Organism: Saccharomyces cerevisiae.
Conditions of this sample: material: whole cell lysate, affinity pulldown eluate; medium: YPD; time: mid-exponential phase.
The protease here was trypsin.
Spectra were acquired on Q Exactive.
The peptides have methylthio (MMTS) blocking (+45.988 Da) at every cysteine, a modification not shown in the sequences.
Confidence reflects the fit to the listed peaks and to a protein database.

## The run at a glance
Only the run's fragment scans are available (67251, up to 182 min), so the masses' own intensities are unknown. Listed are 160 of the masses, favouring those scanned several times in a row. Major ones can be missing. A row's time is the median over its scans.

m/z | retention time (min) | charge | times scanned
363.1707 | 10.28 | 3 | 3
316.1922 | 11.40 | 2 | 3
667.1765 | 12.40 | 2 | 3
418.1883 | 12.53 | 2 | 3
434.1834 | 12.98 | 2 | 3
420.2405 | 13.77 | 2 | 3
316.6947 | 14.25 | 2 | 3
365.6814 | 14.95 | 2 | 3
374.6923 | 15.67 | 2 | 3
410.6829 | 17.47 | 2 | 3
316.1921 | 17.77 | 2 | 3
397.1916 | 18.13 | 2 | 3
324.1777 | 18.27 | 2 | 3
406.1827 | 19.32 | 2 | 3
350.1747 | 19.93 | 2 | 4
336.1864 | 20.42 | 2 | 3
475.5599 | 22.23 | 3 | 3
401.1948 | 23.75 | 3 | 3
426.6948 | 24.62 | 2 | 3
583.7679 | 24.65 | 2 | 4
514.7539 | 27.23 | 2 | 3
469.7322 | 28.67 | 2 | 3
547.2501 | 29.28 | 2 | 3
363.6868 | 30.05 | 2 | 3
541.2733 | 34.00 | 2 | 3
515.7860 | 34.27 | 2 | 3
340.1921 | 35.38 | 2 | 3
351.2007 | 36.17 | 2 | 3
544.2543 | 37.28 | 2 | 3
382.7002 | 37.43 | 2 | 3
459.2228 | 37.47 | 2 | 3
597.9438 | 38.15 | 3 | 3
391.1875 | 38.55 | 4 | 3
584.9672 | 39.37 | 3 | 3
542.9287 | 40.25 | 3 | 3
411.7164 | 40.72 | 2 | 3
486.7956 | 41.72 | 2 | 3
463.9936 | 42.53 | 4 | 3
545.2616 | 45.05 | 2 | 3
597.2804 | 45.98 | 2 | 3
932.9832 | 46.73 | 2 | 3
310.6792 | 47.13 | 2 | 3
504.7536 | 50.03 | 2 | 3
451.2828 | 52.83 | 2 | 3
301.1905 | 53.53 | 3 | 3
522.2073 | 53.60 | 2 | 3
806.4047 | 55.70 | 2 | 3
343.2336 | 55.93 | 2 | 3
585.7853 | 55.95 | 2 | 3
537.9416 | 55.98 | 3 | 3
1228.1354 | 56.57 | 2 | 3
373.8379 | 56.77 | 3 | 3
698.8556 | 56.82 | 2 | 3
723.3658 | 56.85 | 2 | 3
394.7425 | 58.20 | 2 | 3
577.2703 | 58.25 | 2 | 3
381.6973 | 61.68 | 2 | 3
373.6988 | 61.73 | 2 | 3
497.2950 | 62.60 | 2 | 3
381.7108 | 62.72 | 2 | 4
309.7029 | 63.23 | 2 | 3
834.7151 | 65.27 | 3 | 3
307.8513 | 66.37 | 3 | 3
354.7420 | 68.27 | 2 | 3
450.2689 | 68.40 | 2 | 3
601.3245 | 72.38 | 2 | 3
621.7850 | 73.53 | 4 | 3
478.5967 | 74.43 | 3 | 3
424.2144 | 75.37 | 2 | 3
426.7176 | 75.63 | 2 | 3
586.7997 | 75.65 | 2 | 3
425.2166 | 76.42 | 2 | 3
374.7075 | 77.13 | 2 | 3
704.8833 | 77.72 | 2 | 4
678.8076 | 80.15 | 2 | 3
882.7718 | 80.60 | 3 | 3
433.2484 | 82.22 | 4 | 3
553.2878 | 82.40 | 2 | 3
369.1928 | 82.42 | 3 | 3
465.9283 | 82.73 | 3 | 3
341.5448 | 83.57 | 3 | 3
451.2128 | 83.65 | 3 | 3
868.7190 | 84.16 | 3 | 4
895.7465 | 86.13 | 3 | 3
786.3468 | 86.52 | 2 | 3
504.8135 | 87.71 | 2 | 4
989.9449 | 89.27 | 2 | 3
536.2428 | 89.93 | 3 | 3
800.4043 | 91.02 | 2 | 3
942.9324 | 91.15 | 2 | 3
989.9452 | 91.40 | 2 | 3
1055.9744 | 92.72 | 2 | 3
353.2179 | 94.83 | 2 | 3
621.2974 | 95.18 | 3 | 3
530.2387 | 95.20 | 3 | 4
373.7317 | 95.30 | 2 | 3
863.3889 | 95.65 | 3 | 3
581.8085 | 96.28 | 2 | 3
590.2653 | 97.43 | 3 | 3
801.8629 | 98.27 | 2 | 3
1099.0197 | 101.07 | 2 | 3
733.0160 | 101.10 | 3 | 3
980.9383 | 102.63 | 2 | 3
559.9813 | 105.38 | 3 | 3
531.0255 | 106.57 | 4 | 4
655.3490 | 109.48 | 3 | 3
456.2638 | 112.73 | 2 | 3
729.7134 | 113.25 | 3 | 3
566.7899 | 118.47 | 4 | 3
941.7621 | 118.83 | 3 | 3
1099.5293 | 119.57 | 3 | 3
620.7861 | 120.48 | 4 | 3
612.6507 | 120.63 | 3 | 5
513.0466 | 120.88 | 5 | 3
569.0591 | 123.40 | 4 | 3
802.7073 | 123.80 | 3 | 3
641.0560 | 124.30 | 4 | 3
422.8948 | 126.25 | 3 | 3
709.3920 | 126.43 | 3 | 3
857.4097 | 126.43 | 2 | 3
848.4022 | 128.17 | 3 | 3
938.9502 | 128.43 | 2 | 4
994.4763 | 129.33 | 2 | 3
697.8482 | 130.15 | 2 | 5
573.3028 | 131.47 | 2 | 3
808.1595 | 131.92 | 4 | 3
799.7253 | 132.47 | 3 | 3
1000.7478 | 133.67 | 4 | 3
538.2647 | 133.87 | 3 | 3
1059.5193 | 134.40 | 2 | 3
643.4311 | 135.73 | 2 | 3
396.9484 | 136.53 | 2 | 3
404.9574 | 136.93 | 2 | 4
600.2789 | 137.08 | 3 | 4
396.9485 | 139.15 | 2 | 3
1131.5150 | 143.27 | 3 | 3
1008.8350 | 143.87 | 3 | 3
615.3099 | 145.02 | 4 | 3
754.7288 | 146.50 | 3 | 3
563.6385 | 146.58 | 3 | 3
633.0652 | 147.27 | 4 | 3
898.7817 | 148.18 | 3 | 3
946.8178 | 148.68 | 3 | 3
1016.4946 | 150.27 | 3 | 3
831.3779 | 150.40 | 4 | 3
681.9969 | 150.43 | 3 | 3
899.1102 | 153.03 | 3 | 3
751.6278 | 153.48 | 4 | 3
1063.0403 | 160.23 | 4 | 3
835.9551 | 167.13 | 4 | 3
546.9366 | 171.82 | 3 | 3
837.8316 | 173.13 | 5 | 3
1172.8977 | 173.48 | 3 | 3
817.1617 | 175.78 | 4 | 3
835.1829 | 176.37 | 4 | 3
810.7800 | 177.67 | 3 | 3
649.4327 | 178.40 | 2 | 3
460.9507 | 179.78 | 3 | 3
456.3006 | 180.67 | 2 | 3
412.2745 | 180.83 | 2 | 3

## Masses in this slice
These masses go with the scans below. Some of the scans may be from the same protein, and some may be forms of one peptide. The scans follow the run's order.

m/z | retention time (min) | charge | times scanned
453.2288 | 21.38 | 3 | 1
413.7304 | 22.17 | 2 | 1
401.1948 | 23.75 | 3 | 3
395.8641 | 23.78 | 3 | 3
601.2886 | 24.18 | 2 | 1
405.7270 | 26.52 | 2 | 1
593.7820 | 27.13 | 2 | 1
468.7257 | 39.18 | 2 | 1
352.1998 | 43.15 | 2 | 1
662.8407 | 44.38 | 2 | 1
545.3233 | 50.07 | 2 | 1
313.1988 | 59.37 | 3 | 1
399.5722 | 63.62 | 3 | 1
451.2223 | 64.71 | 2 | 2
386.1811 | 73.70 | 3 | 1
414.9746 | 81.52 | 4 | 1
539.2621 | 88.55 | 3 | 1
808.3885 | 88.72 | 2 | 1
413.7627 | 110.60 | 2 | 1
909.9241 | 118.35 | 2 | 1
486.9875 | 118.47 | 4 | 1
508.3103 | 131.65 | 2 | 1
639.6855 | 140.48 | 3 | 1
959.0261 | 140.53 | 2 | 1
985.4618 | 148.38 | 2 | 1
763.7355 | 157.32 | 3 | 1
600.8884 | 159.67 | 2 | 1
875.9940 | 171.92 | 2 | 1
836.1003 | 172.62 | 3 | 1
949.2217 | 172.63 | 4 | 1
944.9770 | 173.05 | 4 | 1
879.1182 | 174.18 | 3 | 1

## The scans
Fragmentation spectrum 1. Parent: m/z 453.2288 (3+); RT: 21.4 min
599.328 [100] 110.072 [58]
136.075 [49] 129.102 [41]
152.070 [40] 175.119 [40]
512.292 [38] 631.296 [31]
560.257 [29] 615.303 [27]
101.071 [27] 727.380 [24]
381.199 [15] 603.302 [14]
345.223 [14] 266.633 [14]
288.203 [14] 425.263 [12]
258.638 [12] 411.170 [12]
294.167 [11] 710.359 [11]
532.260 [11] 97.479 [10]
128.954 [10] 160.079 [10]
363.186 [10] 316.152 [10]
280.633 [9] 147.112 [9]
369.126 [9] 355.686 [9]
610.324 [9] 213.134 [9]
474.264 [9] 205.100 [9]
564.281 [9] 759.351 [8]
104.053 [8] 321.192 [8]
Plausible peptides: unidentified

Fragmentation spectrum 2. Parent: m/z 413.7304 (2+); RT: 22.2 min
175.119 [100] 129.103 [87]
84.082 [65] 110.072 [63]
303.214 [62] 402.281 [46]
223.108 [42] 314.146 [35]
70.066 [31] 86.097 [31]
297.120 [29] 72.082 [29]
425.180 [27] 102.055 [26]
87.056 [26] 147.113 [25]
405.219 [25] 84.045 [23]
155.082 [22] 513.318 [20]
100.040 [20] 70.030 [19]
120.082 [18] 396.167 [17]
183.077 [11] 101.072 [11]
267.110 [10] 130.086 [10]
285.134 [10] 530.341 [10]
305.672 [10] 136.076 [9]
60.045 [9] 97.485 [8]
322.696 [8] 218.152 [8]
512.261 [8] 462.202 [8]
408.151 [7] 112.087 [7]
Plausible peptides:
1) [Gln->pyro-Glu]-QANQVKR (confidence 99%)
Identified fragments: imm. V at 72.08, a1 at 84.05, imm. K-NH3 at 84.08, imm. N at 87.06, imm. Q at 101.07, imm. R-NH3 at 112.09, a2 at 155.08, y1 at 175.12, b2 at 183.08, b3 at 297.12, y2 at 303.21, internal ANQ at 314.15, y5++ at 322.70, y3 at 402.28, p-NH3++ at 405.22, b4-NH3 at 408.15, b4 at 425.18, y4-NH3 at 513.32, y4 at 530.34

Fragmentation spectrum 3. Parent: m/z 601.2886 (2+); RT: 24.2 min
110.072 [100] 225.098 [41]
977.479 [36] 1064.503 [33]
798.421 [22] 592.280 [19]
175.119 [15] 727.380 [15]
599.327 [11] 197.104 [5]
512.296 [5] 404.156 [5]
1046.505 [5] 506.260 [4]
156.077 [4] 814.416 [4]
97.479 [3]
Plausible peptides: no confident match

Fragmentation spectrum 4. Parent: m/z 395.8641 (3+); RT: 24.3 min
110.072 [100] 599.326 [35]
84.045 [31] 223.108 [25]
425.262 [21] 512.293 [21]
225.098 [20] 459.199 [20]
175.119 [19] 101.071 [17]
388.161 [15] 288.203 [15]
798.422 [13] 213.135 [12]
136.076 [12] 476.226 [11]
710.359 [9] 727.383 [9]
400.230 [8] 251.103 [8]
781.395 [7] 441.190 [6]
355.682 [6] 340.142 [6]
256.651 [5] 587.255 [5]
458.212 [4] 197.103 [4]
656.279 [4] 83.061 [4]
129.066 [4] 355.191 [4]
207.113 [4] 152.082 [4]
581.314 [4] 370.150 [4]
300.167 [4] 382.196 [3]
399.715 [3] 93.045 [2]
Plausible peptides:
1) HSYAQSSHIR (confidence 99%)
Identified fragments: imm. Q-NH3 at 84.05, imm. Q at 101.07, imm. H at 110.07, imm. Y at 136.08, y1 at 175.12, a2 at 197.10, y3++ at 213.14, internal SY-CO at 223.11, b2 at 225.10, internal SY at 251.10, y4++ at 256.65, y2 at 288.20, y5++ at 300.17, y6-H2O++ at 355.19, y6-NH3++ at 355.68, b3-H2O at 370.15, b3 at 388.16, y7++ at 399.72, y3 at 425.26, b4-H2O at 441.19, b4 at 459.20, y4 at 512.29, y5-H2O at 581.31, b5 at 587.26, y5 at 599.33, b6-H2O at 656.28, y6-NH3 at 710.36, y6 at 727.38, y7-NH3 at 781.40, y7 at 798.42

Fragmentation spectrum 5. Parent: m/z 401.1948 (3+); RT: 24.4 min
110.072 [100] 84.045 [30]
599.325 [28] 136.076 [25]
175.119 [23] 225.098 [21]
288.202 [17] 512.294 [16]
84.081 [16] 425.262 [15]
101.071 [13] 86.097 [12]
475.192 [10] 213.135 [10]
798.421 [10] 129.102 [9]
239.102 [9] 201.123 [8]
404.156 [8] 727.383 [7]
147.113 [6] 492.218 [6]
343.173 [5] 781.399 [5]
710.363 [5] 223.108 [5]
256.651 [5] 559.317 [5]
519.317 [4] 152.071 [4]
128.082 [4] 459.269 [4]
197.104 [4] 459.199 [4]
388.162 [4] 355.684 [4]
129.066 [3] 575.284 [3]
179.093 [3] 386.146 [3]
Plausible peptides:
1) H[Oxidation]SYAQSSHIR (confidence 30%)
Identified fragments: imm. Q-NH3 at 84.05, imm. L/I at 86.10, imm. Q at 101.07, imm. H at 110.07, imm. Y at 136.08, y1 at 175.12, internal SH-CO at 197.10, y3++ at 213.14, internal SH at 225.10, y4++ at 256.65, y2 at 288.20, y6-NH3++ at 355.68, b3-H2O at 386.15, b3 at 404.16, y3 at 425.26, b4 at 475.19, y4 at 512.29, y5 at 599.33, y6-NH3 at 710.36, y6 at 727.38, y7-NH3 at 781.40, y7 at 798.42

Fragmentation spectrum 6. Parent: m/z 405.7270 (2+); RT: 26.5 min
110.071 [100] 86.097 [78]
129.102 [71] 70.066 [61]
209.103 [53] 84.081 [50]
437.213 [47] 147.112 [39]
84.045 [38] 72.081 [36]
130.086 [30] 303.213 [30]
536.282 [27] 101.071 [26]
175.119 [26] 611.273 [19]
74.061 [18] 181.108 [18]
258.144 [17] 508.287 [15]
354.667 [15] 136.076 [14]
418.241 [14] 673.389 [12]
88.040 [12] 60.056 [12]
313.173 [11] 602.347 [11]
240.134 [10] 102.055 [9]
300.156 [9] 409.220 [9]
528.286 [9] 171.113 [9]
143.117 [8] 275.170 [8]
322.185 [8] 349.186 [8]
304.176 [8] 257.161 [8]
Plausible peptides:
1) HALDVQK (confidence 99%)
Identified fragments: imm. V at 72.08, imm. Q-NH3 at 84.05, imm. K-NH3 at 84.08, imm. L/I at 86.10, imm. D at 88.04, imm. Q at 101.07, imm. H at 110.07, y1-H2O at 129.10, y1-NH3 at 130.09, y1 at 147.11, a2 at 181.11, b2 at 209.10, y2-H2O at 257.16, y2-NH3 at 258.14, y2 at 275.17, internal ALD at 300.16, b3-H2O at 304.18, b3 at 322.19, a4 at 409.22, b4 at 437.21, a5 at 508.29, b5 at 536.28, y5 at 602.35, y6 at 673.39

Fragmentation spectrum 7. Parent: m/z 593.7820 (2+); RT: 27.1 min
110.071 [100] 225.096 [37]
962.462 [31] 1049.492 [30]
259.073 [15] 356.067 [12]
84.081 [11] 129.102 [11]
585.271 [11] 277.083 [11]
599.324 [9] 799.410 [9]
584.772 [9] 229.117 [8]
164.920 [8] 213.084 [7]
Plausible peptides:
1) HSYAQ[Deamidated]SSHIR (confidence 85%)
Identified fragments: imm. H at 110.07, b2 at 225.10, p-H2O++ at 584.77, p-NH3++ at 585.27, y5 at 599.32, y8 at 962.46, y9 at 1049.49

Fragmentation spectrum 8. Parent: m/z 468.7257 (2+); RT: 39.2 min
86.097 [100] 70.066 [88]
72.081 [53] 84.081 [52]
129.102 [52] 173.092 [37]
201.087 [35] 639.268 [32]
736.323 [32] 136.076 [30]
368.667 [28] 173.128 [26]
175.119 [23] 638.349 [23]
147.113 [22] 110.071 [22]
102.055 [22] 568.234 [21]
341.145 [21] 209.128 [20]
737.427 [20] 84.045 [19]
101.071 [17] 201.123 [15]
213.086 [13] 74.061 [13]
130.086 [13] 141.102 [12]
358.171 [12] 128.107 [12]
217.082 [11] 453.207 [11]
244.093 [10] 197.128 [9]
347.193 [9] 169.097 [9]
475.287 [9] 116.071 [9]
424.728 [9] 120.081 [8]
Plausible peptides:
1) VTPADYDR (confidence 99%)
Identified fragments: imm. P at 70.07, imm. V at 72.08, imm. T at 74.06, imm. Y at 136.08, a2 at 173.13, y1 at 175.12, b2 at 201.12, y6++ at 368.67, y3 at 453.21, y4 at 568.23, y5 at 639.27, y6 at 736.32

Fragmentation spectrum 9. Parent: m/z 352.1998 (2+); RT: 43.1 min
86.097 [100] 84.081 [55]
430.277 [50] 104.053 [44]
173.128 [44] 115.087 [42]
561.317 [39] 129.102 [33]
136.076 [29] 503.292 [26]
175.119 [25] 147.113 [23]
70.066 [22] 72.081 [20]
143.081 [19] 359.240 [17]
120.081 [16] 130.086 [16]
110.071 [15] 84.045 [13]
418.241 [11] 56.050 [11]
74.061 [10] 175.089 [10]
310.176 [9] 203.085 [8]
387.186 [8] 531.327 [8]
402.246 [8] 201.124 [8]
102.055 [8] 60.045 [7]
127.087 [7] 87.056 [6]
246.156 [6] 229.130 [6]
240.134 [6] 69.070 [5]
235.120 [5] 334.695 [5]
Plausible peptides:
1) AAMALAR (confidence 99%)
Identified fragments: imm. L/I at 86.10, imm. M at 104.05, a2 at 115.09, b2 at 143.08, internal AM-CO at 175.09, y1 at 175.12, internal AM at 203.09, y2-NH3 at 229.13, y2 at 246.16, y3 at 359.24, y4 at 430.28, y5 at 561.32

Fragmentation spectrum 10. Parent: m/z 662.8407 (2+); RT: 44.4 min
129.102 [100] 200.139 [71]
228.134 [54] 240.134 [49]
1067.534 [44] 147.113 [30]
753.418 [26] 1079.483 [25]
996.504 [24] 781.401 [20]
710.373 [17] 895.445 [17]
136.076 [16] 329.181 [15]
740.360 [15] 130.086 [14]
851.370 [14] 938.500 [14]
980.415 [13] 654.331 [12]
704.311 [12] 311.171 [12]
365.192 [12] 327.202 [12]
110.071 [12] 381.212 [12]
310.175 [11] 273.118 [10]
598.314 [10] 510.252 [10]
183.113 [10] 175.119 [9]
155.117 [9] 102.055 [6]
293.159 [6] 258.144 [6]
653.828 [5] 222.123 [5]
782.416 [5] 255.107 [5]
Plausible peptides:
1) EKATNASLEAYK (confidence 99%)
Identified fragments: a1 at 102.06, y1-H2O at 129.10, y1-NH3 at 130.09, imm. Y at 136.08, y1 at 147.11, internal KA at 200.14, b2-H2O at 240.13, internal NAS-H2O at 255.11, b2 at 258.14, internal NAS at 273.12, y2 at 310.18, b3-H2O at 311.17, b3 at 329.18, y3 at 381.21, y4 at 510.25, y11++ at 598.31, p-H2O++ at 653.83, p-NH3++ at 654.33, y6 at 710.37, y7 at 781.40, y8 at 895.45, y9 at 996.50, y10 at 1067.53

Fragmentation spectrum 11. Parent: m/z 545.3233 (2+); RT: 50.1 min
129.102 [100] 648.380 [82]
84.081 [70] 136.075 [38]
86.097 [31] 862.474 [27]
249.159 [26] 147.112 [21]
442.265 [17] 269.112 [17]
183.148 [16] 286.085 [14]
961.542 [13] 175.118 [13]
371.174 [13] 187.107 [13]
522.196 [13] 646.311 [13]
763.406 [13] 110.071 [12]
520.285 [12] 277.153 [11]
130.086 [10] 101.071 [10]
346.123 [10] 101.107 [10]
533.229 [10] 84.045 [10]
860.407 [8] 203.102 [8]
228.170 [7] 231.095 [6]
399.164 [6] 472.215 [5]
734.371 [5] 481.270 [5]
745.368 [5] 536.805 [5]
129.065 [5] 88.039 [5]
Plausible peptides:
1) KVVDPFTRK (confidence 99%)
Identified fragments: imm. K-NH3 at 84.08, imm. D at 88.04, a1 at 101.11, y1-H2O at 129.10, y1-NH3 at 130.09, y1 at 147.11, b2 at 228.17, b4 at 442.27, y8++ at 481.27, p-NH3++ at 536.81, y5 at 648.38, y6 at 763.41, y7 at 862.47, y8 at 961.54

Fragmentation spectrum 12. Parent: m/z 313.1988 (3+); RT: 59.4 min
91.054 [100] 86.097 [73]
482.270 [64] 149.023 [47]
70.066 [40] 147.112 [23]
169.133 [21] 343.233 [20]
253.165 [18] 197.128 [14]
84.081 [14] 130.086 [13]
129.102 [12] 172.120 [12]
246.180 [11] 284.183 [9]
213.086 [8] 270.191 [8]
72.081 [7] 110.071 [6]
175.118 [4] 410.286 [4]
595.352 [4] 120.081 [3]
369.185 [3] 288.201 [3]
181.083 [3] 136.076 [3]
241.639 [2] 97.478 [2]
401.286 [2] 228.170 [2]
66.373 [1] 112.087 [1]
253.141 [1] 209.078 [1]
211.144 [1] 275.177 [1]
Plausible peptides:
1) LRPDLPVK (confidence 99%)
Identified fragments: imm. P at 70.07, imm. V at 72.08, imm. K-NH3 at 84.08, imm. L/I at 86.10, imm. R-NH3 at 112.09, y1-H2O at 129.10, y1-NH3 at 130.09, y1 at 147.11, internal PV-CO at 169.13, y3++ at 172.12, b3-H2O++ at 175.12, internal PV at 197.13, internal LP at 211.14, internal PD at 213.09, y2-H2O at 228.17, b4++ at 241.64, y2 at 246.18, b2-NH3 at 253.17, b2 at 270.19, y3 at 343.23, internal RPD at 369.19, b4 at 482.27, b5 at 595.35

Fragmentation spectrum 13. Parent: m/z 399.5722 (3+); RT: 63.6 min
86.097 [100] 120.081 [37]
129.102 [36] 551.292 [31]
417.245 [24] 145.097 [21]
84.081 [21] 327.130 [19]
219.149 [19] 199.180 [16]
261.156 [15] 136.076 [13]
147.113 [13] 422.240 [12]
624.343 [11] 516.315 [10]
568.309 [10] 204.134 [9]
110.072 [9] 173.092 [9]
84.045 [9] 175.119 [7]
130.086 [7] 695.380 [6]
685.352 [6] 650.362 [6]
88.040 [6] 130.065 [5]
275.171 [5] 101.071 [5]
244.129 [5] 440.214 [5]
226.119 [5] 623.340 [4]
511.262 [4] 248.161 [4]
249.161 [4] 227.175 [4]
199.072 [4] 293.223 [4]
Plausible peptides:
1) LKPNDLVGVNK (confidence 99%)
Identified fragments: imm. K-NH3 at 84.08, imm. L/I at 86.10, imm. D at 88.04, y1-H2O at 129.10, y1-NH3 at 130.09, y1 at 147.11, y2-NH3 at 244.13, y2 at 261.16, internal PND at 327.13, y4 at 417.25, internal PNDL at 440.21, y5 at 516.32, b5 at 568.31

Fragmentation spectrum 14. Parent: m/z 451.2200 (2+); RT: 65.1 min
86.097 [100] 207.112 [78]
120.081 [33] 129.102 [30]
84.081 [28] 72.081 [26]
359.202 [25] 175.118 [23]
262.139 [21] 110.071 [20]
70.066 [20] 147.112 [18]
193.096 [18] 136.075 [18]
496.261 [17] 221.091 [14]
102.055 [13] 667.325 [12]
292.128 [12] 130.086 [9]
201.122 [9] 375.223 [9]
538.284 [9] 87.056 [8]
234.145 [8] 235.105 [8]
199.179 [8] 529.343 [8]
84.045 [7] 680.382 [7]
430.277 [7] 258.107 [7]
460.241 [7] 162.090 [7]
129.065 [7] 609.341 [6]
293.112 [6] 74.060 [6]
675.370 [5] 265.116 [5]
Plausible peptides:
1) SFEYIDK (confidence 99%)
Identified fragments: imm. E-H2O at 84.05, imm. K-NH3 at 84.08, imm. L/I at 86.10, imm. E at 102.06, imm. F at 120.08, y1-H2O at 129.10, y1-NH3 at 130.09, imm. Y at 136.08, y1 at 147.11, a2 at 207.11, b2 at 235.11, y2 at 262.14, internal EY-CO at 265.12, internal EY at 293.11, y3 at 375.22, y4 at 538.28, y5 at 667.33

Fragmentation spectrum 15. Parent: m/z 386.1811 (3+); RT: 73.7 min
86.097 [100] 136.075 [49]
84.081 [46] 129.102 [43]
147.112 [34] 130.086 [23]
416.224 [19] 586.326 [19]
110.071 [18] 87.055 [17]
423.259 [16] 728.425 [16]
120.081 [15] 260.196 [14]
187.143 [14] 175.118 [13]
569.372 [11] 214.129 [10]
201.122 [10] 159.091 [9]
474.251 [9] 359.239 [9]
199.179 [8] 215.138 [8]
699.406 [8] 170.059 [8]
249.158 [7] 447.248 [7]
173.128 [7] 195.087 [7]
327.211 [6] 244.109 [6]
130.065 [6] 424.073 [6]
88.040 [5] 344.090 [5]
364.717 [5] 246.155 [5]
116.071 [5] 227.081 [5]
Plausible peptides:
1) NCGHIYYIK (confidence 99%)
Identified fragments: imm. K-NH3 at 84.08, imm. L/I at 86.10, a1 at 87.06, imm. H at 110.07, y1-H2O at 129.10, y1-NH3 at 130.09, imm. Y at 136.08, y1 at 147.11, internal GH at 195.09, y2 at 260.20, y3 at 423.26, y7++ at 447.25, y4 at 586.33, y5 at 699.41

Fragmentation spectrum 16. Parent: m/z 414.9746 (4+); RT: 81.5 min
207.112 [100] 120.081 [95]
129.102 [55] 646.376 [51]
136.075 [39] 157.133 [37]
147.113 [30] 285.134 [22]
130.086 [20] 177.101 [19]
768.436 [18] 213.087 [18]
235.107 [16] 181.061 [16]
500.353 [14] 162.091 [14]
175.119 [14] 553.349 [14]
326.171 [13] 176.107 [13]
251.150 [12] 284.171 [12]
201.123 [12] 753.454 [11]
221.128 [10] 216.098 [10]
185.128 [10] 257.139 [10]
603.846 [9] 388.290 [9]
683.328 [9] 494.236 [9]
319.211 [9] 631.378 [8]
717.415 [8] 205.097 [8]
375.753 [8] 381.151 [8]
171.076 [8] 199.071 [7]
Plausible peptides:
1) SFSQPDLLHQDLKK as its M+1 isotope (confidence 90%)
Identified fragments: imm. F at 120.08, y1-H2O at 129.10, y1-NH3 at 130.09, y1 at 147.11, a2 at 207.11, b2 at 235.11, internal PDL at 326.17, internal HQD at 381.15, y3 at 388.29, internal LHQD at 494.24, y10++ at 603.85, y5 at 631.38, y6 at 768.44

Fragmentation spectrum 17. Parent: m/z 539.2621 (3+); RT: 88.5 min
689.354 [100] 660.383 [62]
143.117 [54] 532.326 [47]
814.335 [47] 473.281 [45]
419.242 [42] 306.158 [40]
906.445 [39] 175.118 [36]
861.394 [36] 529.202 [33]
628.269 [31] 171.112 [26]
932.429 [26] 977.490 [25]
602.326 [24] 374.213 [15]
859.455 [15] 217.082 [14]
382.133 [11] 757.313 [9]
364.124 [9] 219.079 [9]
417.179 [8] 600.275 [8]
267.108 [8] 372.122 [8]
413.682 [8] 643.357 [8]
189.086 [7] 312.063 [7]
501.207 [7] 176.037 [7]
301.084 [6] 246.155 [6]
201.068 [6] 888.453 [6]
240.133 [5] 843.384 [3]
Plausible peptides:
1) HEDFVEGISEVQAR (confidence 99%)
Identified fragments: internal GI-CO at 143.12, internal GI at 171.11, y1 at 175.12, internal SE-CO at 189.09, internal SE at 217.08, y2 at 246.16, b2 at 267.11, b3-H2O at 364.12, y3 at 374.21, b3 at 382.13, y4 at 473.28, a4 at 501.21, b4 at 529.20, a5 at 600.28, y5 at 602.33, b5 at 628.27, y6 at 689.35, b6 at 757.31, b7 at 814.34, y8 at 859.46

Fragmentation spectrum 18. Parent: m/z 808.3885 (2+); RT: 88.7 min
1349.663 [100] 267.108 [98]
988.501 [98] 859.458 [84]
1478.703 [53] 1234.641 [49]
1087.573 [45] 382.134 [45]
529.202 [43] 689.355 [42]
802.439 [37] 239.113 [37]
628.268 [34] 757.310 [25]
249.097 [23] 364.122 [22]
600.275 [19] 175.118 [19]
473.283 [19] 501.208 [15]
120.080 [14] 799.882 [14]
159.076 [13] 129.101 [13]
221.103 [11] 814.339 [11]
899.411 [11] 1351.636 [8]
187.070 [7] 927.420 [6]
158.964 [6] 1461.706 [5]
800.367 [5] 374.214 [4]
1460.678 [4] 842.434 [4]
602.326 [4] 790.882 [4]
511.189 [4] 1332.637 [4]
The same neutral mass as scan 17, in a different charge state and at about the same time. The peaks in common include that scan's b6, b7, y1, y3, y4, y5, y6 and y8.
Plausible peptides:
1) HEDFVEGISEVQAR (confidence 99%)
Identified fragments: imm. F at 120.08, internal EG-CO at 159.08, y1 at 175.12, internal EG at 187.07, a2 at 239.11, b2-H2O at 249.10, b2 at 267.11, b3-H2O at 364.12, y3 at 374.21, b3 at 382.13, y4 at 473.28, a4 at 501.21, b4-H2O at 511.19, b4 at 529.20, a5 at 600.28, y5 at 602.33, b5 at 628.27, y6 at 689.36, b6 at 757.31, p-NH3++ at 799.88, y7 at 802.44, b7 at 814.34, y8-NH3 at 842.43, y8 at 859.46, b8 at 927.42, y9 at 988.50, y10 at 1087.57, y11 at 1234.64, y12-NH3 at 1332.64, y12 at 1349.66, y13-H2O at 1460.68, y13 at 1478.70

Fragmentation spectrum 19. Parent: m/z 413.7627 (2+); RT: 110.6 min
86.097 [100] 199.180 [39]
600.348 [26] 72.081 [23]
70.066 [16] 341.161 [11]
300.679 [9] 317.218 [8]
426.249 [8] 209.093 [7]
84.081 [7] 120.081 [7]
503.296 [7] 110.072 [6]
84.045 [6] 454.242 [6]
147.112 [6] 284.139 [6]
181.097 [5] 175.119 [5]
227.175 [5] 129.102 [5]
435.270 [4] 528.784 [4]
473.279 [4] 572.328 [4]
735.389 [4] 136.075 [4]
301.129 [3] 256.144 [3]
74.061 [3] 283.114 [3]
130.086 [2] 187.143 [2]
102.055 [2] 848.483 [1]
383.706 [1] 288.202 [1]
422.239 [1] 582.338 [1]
Plausible peptides:
1) LIPWGIK (confidence 95%)
Identified fragments: imm. P at 70.07, imm. K-NH3 at 84.08, imm. L/I at 86.10, y1-H2O at 129.10, y1-NH3 at 130.09, y1 at 147.11, a2 at 199.18, b2 at 227.18, internal PW-CO at 256.14, internal PW at 284.14, y5++ at 300.68, y3 at 317.22, internal PWG at 341.16, internal IPWG at 454.24, y4 at 503.30, y5 at 600.35

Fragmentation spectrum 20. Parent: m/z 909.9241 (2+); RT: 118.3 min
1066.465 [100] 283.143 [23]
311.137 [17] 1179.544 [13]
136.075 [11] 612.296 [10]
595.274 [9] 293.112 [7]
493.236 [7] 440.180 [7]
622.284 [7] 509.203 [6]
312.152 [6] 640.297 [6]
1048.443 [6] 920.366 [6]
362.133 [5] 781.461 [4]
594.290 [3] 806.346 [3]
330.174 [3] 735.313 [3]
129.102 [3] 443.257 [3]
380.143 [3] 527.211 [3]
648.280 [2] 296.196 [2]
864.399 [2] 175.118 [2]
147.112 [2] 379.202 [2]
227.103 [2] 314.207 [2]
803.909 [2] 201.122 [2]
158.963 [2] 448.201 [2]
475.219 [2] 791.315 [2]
Plausible peptides:
1) FYESLIPYASNEEEK (confidence 99%)
Identified fragments: y1-H2O at 129.10, imm. Y at 136.08, y1 at 147.11, internal SL at 201.12, a2 at 283.14, internal YE at 293.11, internal SLI-H2O at 296.20, b2 at 311.14, internal SLI at 314.21, internal YES-H2O at 362.13, internal YES at 380.14, b3 at 440.18, b4-H2O at 509.20, b4 at 527.21, a5 at 612.30, b5-H2O at 622.28, b5 at 640.30, y5 at 648.28, y6 at 735.31, y7 at 806.35, y9 at 1066.47, y10 at 1179.54

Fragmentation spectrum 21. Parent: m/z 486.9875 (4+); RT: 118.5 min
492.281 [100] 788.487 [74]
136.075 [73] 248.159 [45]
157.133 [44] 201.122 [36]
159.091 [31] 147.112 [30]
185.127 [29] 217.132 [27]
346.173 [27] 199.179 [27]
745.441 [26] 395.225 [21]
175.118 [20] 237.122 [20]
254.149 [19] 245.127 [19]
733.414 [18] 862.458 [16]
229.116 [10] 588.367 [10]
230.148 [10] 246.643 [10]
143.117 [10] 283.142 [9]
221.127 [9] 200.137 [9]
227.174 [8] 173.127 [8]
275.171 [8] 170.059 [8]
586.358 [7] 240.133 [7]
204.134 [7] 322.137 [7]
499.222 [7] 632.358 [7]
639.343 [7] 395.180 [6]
Plausible peptides:
1) WAHEKENTFYFPFTK (confidence 90%)
Identified fragments: imm. Y at 136.08, y1 at 147.11, imm. W at 159.09, y2-H2O at 230.15, y4++ at 246.64, y2 at 248.16, internal PFT at 346.17, b3 at 395.18, y3 at 395.23, y4 at 492.28, y5 at 639.34

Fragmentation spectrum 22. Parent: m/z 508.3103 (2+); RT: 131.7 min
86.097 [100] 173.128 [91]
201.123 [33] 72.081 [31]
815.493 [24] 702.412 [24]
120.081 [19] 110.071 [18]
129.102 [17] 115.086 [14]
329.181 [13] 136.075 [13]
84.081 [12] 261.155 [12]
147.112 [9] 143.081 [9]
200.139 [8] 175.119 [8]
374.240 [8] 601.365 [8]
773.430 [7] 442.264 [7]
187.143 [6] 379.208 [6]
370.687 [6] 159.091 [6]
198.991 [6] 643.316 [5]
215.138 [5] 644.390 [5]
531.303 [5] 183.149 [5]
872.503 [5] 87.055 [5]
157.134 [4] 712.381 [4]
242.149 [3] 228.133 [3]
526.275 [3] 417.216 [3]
Plausible peptides:
1) SLLTNLLNK (confidence 99%)
Identified fragments: imm. K-NH3 at 84.08, imm. L/I at 86.10, imm. N at 87.06, y1-H2O at 129.10, y1 at 147.11, a2 at 173.13, internal LT-CO at 187.14, internal NL-CO at 200.14, b2 at 201.12, internal LT at 215.14, internal NL at 228.13, y2 at 261.16, internal LTN at 329.18, y3 at 374.24, internal LLTN at 442.26, y5 at 601.37, y6 at 702.41, y7 at 815.49

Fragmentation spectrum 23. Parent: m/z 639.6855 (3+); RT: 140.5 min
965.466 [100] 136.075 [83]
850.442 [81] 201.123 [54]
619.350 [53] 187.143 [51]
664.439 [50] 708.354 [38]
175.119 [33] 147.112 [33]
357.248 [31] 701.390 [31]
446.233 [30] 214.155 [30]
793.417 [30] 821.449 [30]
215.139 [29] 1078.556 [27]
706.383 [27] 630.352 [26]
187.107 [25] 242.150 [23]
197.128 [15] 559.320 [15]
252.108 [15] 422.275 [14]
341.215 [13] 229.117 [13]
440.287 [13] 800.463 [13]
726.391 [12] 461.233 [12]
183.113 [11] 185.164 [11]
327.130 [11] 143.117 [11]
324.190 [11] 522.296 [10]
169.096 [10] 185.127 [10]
Plausible peptides:
1) QIVVIGQTLDGSSPSFLR (confidence 99%)
Identified fragments: y1 at 175.12, internal TL-CO at 187.14, internal TL-H2O at 197.13, internal LD-CO at 201.12, a2 at 214.16, internal TL at 215.14, internal LD at 229.12, b2 at 242.15, b3-NH3 at 324.19, b3 at 341.22, b4-H2O at 422.28, b4 at 440.29, y4 at 522.30, y5 at 619.35, y6 at 706.38, y7 at 793.42, y8 at 850.44, y9 at 965.47, y10 at 1078.56

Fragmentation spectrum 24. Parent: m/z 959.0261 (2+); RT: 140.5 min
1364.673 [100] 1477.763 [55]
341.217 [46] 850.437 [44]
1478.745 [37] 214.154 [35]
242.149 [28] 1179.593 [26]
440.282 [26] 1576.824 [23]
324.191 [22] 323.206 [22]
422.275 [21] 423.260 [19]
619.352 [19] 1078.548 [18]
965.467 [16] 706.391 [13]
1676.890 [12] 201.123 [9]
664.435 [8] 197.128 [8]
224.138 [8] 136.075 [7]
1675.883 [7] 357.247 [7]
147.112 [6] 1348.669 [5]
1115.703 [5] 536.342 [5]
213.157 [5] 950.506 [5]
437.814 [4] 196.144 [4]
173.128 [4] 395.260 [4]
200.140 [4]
The same neutral mass as scan 23, at another charge and at about the same time. Shared peaks include that scan's b2, b3, b4, y5, y6, y8, y9 and y10.
Plausible peptides:
1) QIVVIGQTLDGSSPSFLR (confidence 99%)
Identified fragments: internal IV at 213.16, a2 at 214.15, b2-H2O at 224.14, b2 at 242.15, b3-H2O at 323.21, b3-NH3 at 324.19, b3 at 341.22, b4-H2O at 422.28, b4-NH3 at 423.26, b4 at 440.28, b5-NH3 at 536.34, y5 at 619.35, y6 at 706.39, y8 at 850.44, p-NH3++ at 950.51, y9 at 965.47, y10 at 1078.55, y11 at 1179.59, y13 at 1364.67, y14 at 1477.76, y15 at 1576.82, y16 at 1675.88, y16 M+1 at 1676.89

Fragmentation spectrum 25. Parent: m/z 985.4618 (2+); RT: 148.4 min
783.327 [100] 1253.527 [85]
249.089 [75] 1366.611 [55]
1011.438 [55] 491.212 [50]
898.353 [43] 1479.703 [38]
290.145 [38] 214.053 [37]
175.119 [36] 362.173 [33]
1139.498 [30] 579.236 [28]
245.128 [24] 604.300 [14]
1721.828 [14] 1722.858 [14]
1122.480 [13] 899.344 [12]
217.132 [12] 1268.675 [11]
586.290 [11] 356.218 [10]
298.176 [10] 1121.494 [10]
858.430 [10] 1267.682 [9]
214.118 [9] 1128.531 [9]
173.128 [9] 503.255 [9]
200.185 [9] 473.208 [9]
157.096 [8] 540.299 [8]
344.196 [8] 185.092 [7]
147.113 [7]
Plausible peptides:
1) TM[Oxidation]LELLNQLDGFSSDDR (confidence 99%)
Identified fragments: y1 at 175.12, b2-CH4SO at 185.09, b2 at 249.09, y2 at 290.15, b3-CH4SO at 298.18, internal LEL at 356.22, b3 at 362.17, b4-H2O at 473.21, b4 at 491.21, internal M[Oxidation]LEL at 503.26, b5-CH4SO at 540.30, y5 at 579.24, b5-H2O at 586.29, b5 at 604.30, y7 at 783.33, y8 at 898.35, y9 at 1011.44, y10-H2O at 1121.49, y10-NH3 at 1122.48, y10 at 1139.50, y11 at 1253.53, y12 at 1366.61, y13 at 1479.70, y15 at 1721.83

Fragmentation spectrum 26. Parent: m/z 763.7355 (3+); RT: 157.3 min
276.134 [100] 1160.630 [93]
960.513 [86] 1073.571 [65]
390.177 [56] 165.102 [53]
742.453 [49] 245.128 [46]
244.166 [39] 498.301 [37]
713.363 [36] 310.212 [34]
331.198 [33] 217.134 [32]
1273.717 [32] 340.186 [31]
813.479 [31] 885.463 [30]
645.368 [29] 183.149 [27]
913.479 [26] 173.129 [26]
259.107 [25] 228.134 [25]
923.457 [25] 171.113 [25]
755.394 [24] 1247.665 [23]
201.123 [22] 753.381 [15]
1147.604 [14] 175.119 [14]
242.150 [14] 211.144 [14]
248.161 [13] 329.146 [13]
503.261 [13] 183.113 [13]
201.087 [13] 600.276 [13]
Plausible peptides:
1) FQNLGQAEQLSISDLFHITK (confidence 90%)
Identified fragments: y2 at 248.16, b2-NH3 at 259.11, b2 at 276.13, internal QAE at 329.15, b3 at 390.18, y4 at 498.30, b4 at 503.26, y5 at 645.37, y16-NH3++ at 885.46, y8 at 960.51, y10 at 1160.63, y11 at 1273.72

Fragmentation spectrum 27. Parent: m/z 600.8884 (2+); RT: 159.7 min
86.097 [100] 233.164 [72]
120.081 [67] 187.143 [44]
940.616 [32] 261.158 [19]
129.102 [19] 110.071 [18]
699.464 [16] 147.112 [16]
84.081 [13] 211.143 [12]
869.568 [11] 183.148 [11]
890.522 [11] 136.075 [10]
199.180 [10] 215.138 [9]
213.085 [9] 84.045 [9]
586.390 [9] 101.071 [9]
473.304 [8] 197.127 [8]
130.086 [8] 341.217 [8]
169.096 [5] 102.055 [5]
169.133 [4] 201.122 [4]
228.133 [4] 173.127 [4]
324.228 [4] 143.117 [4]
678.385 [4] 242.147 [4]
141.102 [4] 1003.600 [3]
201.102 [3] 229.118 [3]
Plausible peptides:
1) FIAGIILNIVK (confidence 99%)
Identified fragments: imm. K-NH3 at 84.08, imm. L/I at 86.10, imm. F at 120.08, y1-H2O at 129.10, y1-NH3 at 130.09, y1 at 147.11, internal LN at 228.13, a2 at 233.16, internal IAG at 242.15, b2 at 261.16, internal ILN at 341.22, y4 at 473.30, y5 at 586.39, y6 at 699.46, y8 at 869.57, y9 at 940.62

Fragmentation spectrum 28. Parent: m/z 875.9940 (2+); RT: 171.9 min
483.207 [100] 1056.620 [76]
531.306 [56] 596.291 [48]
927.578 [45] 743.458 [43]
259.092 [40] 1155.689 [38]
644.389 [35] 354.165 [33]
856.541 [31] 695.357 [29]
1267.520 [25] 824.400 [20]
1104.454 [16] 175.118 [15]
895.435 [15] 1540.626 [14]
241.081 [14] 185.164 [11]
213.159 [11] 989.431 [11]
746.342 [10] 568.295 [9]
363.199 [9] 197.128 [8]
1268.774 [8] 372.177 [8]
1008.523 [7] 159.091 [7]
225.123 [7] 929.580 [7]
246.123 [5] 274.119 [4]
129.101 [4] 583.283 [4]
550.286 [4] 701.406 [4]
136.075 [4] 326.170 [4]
Plausible peptides:
1) [Gln->pyro-Glu]-QIEELVEAIVLPMKR (confidence 99%)
Identified fragments: y1 at 175.12, internal LV-CO at 185.16, a2 at 197.13, internal LV at 213.16, b2 at 225.12, internal EE-H2O at 241.08, internal EE at 259.09, a3 at 326.17, b3 at 354.17, internal IEE at 372.18, b4 at 483.21, y4 at 531.31, a5 at 568.30, b5 at 596.29, y5 at 644.39, b6 at 695.36, y6 at 743.46, b7 at 824.40, y7 at 856.54, b8 at 895.44, y8 at 927.58, b9 at 1008.52, y9 at 1056.62, y10 at 1155.69, y11 at 1268.77

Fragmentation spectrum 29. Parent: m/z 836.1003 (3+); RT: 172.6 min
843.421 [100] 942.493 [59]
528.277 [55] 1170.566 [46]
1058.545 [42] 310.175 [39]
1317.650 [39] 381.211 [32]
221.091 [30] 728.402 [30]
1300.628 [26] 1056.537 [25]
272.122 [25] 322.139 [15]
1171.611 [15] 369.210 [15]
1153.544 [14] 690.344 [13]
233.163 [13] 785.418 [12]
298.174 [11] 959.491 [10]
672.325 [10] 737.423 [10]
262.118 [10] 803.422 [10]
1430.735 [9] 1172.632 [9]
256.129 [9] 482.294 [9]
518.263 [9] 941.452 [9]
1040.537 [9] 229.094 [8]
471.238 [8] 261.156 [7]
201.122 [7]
Plausible peptides:
1) YGTPVTAISSVLFNNVDSIFAYK (confidence 99%)
Identified fragments: internal VT at 201.12, b2 at 221.09, internal NN at 229.09, y4-NH3++ at 256.13, internal FN at 262.12, internal TPV at 298.17, y2 at 310.18, b3 at 322.14, internal PVTA at 369.21, y3 at 381.21, internal PVTAI at 482.29, b5 at 518.26, y4 at 528.28, b7-H2O at 672.33, b7 at 690.34, y6 at 728.40, b8-H2O at 785.42, b8 at 803.42, y7 at 843.42, y8 at 942.49, b10-H2O at 959.49, y9 at 1056.54, b11-H2O at 1058.55, y10-NH3 at 1153.54, y10 at 1170.57, y11-NH3 at 1300.63, y11 at 1317.65, y12 at 1430.74

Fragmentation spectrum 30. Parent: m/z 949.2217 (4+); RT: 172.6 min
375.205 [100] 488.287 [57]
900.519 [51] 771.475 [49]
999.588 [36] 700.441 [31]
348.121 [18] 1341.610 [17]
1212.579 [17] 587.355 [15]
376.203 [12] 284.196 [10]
Plausible peptides:
1) AM[Oxidation]EVDEKPTETYSDVGGLDKQ[Deamidated]IEELVEAIVLPMK (confidence 55%)
2) AM[Oxidation]EVDEKPTETYSDVGGLDKQIEELVEAIVLPMK as its M+1 isotope (confidence 30%)
Deamidation and a 13C precursor both add about 1 Da.
Identified fragments under the best match: internal AIV at 284.20, b3 at 348.12, y3 at 375.21, y4 at 488.29, y5 at 587.36, y6 at 700.44, y7 at 771.48, y8 at 900.52, y9 at 999.59, b24++ at 1341.61

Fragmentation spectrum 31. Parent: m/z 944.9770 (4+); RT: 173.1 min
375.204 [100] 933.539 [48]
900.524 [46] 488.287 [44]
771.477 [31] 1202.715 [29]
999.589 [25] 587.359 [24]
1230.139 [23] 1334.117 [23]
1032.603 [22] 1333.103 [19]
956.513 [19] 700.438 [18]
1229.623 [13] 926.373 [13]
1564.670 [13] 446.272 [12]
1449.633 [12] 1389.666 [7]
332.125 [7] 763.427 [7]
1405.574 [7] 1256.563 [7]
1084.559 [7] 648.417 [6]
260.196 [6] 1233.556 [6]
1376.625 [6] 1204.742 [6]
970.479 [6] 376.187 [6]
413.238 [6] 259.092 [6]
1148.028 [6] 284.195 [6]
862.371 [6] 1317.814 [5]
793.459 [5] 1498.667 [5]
Plausible peptides:
1) AMEVDEKPTETYSDVGGLDKQIEELVEAIVLPMK (confidence 90%)
Identified fragments: internal EE at 259.09, internal AIV at 284.20, b3 at 332.13, y3 at 375.20, internal LVEA at 413.24, y4 at 488.29, y5 at 587.36, y6 at 700.44, y7 at 771.48, y8 at 900.52, y9 at 999.59, b24++ at 1333.10, b12-H2O at 1376.63, b25++ at 1389.67

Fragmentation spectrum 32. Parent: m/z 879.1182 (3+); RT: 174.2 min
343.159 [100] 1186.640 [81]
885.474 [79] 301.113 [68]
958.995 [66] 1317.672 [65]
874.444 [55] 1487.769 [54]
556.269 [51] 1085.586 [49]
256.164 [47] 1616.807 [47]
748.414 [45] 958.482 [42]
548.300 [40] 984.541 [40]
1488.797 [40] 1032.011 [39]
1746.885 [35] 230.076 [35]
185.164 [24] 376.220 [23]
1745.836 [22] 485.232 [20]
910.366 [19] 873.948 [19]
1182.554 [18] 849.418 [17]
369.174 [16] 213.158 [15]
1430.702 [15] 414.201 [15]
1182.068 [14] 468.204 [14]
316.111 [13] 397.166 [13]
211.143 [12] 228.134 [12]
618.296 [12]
Plausible peptides:
1) NLTMKDAIN[Deamidated]M[Oxidation]TLSISPEWLQRR as its M+1 isotope (confidence 45%)
2) NLTMKDAINM[Oxidation]TLSISPEWLQ[Deamidated]RR as its M+1 isotope (confidence 5%)
Identified fragments under the best match: b2 at 228.13, b16++ at 874.44, y7 at 984.54, b18++ at 1032.01, p++ at 1317.67

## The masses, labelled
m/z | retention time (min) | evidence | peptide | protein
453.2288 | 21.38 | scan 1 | unassigned | -
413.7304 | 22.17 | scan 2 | [Gln->pyro-Glu]-QANQVKR | RPS1B (or a close relative)
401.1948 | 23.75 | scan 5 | H[Oxidation]SYAQSSHIR (only a guess) | RPS1B (or a close relative), if the peptide is right
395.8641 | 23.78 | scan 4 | HSYAQSSHIR | RPS1B (or a close relative)
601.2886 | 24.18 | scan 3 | unassigned | -
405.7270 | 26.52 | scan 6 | HALDVQK | MNN9
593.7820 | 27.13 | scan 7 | HSYAQ[Deamidated]SSHIR | RPS1B (or a close relative)
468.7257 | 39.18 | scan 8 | VTPADYDR | MET10
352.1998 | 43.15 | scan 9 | AAMALAR | MNN9
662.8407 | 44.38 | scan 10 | EKATNASLEAYK | BMH1
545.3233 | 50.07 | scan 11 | KVVDPFTRK | RPS1B
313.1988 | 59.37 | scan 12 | LRPDLPVK | MET10
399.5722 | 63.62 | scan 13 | LKPNDLVGVNK | RPT5
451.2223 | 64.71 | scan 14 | SFEYIDK | YPT6
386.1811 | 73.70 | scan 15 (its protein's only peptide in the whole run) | NCGHIYYIK | TRM112 (rests on one peptide)
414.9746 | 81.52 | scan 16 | SFSQPDLLHQDLKK as its M+1 isotope | MET10
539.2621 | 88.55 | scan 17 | HEDFVEGISEVQAR | RPT5
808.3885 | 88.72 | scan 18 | HEDFVEGISEVQAR | RPT5
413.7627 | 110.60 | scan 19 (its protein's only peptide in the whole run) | LIPWGIK | RBD2 (rests on one peptide)
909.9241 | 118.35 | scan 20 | FYESLIPYASNEEEK | MET10
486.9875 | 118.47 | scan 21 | WAHEKENTFYFPFTK | MNN9
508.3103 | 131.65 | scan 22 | SLLTNLLNK | BEM4
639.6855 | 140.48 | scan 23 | QIVVIGQTLDGSSPSFLR | MET10
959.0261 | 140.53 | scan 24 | QIVVIGQTLDGSSPSFLR | MET10
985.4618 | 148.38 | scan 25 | TM[Oxidation]LELLNQLDGFSSDDR | RPT5
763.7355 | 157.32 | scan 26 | FQNLGQAEQLSISDLFHITK | BEM4
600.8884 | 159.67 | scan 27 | FIAGIILNIVK | BEM4
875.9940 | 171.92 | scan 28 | [Gln->pyro-Glu]-QIEELVEAIVLPMKR | RPT5
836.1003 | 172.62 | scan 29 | YGTPVTAISSVLFNNVDSIFAYK | MET10
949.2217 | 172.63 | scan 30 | AM[Oxidation]EVDEKPTETYSDVGGLDKQ[Deamidated]IEELVEAIVLPMK (uncertain) | RPT5
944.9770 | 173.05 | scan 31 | AMEVDEKPTETYSDVGGLDKQIEELVEAIVLPMK | RPT5
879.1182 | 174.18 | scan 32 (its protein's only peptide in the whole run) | NLTMKDAIN[Deamidated]M[Oxidation]TLSISPEWLQRR as its M+1 isotope (only a guess) | LRO1, if the peptide is right (rests on one peptide)

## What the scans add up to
- Scans 2, 4, 7 and 11: 3 peptides of Small ribosomal subunit protein eS1B (RPS1B, P23248). These scans cover residues 19-27 and 146-162 of its 255 residues. 2 of the peptides could also come from a close relative. Scan 5 may belong here too.
- Scans 6, 9 and 21: 3 peptides of Mannan polymerase complexes subunit MNN9 (MNN9, P39107). These scans cover residues 52-66, 201-207 and 211-217 of its 395 residues.
- Scans 8, 12, 16, 20, 23, 24 and 29: 6 peptides of Sulfite reductase [NADPH] flavoprotein component (MET10, P39692). These scans cover residues 22-58, 301-318, 642-649, 661-668 and 750-764 of its 1035 residues.
- Scans 13, 17, 18, 25, 28, 30 and 31: 5 peptides of 26S proteasome regulatory subunit 6A (RPT5, P33297). These scans cover residues 140-150, 169-203, 304-320 and 412-425 of its 434 residues.
- Scans 22, 26 and 27: 3 peptides of GTPase-GDP dissociation stimulator BEM4 (BEM4, P39011). These scans cover residues 458-466, 527-546 and 603-613 of its 633 residues.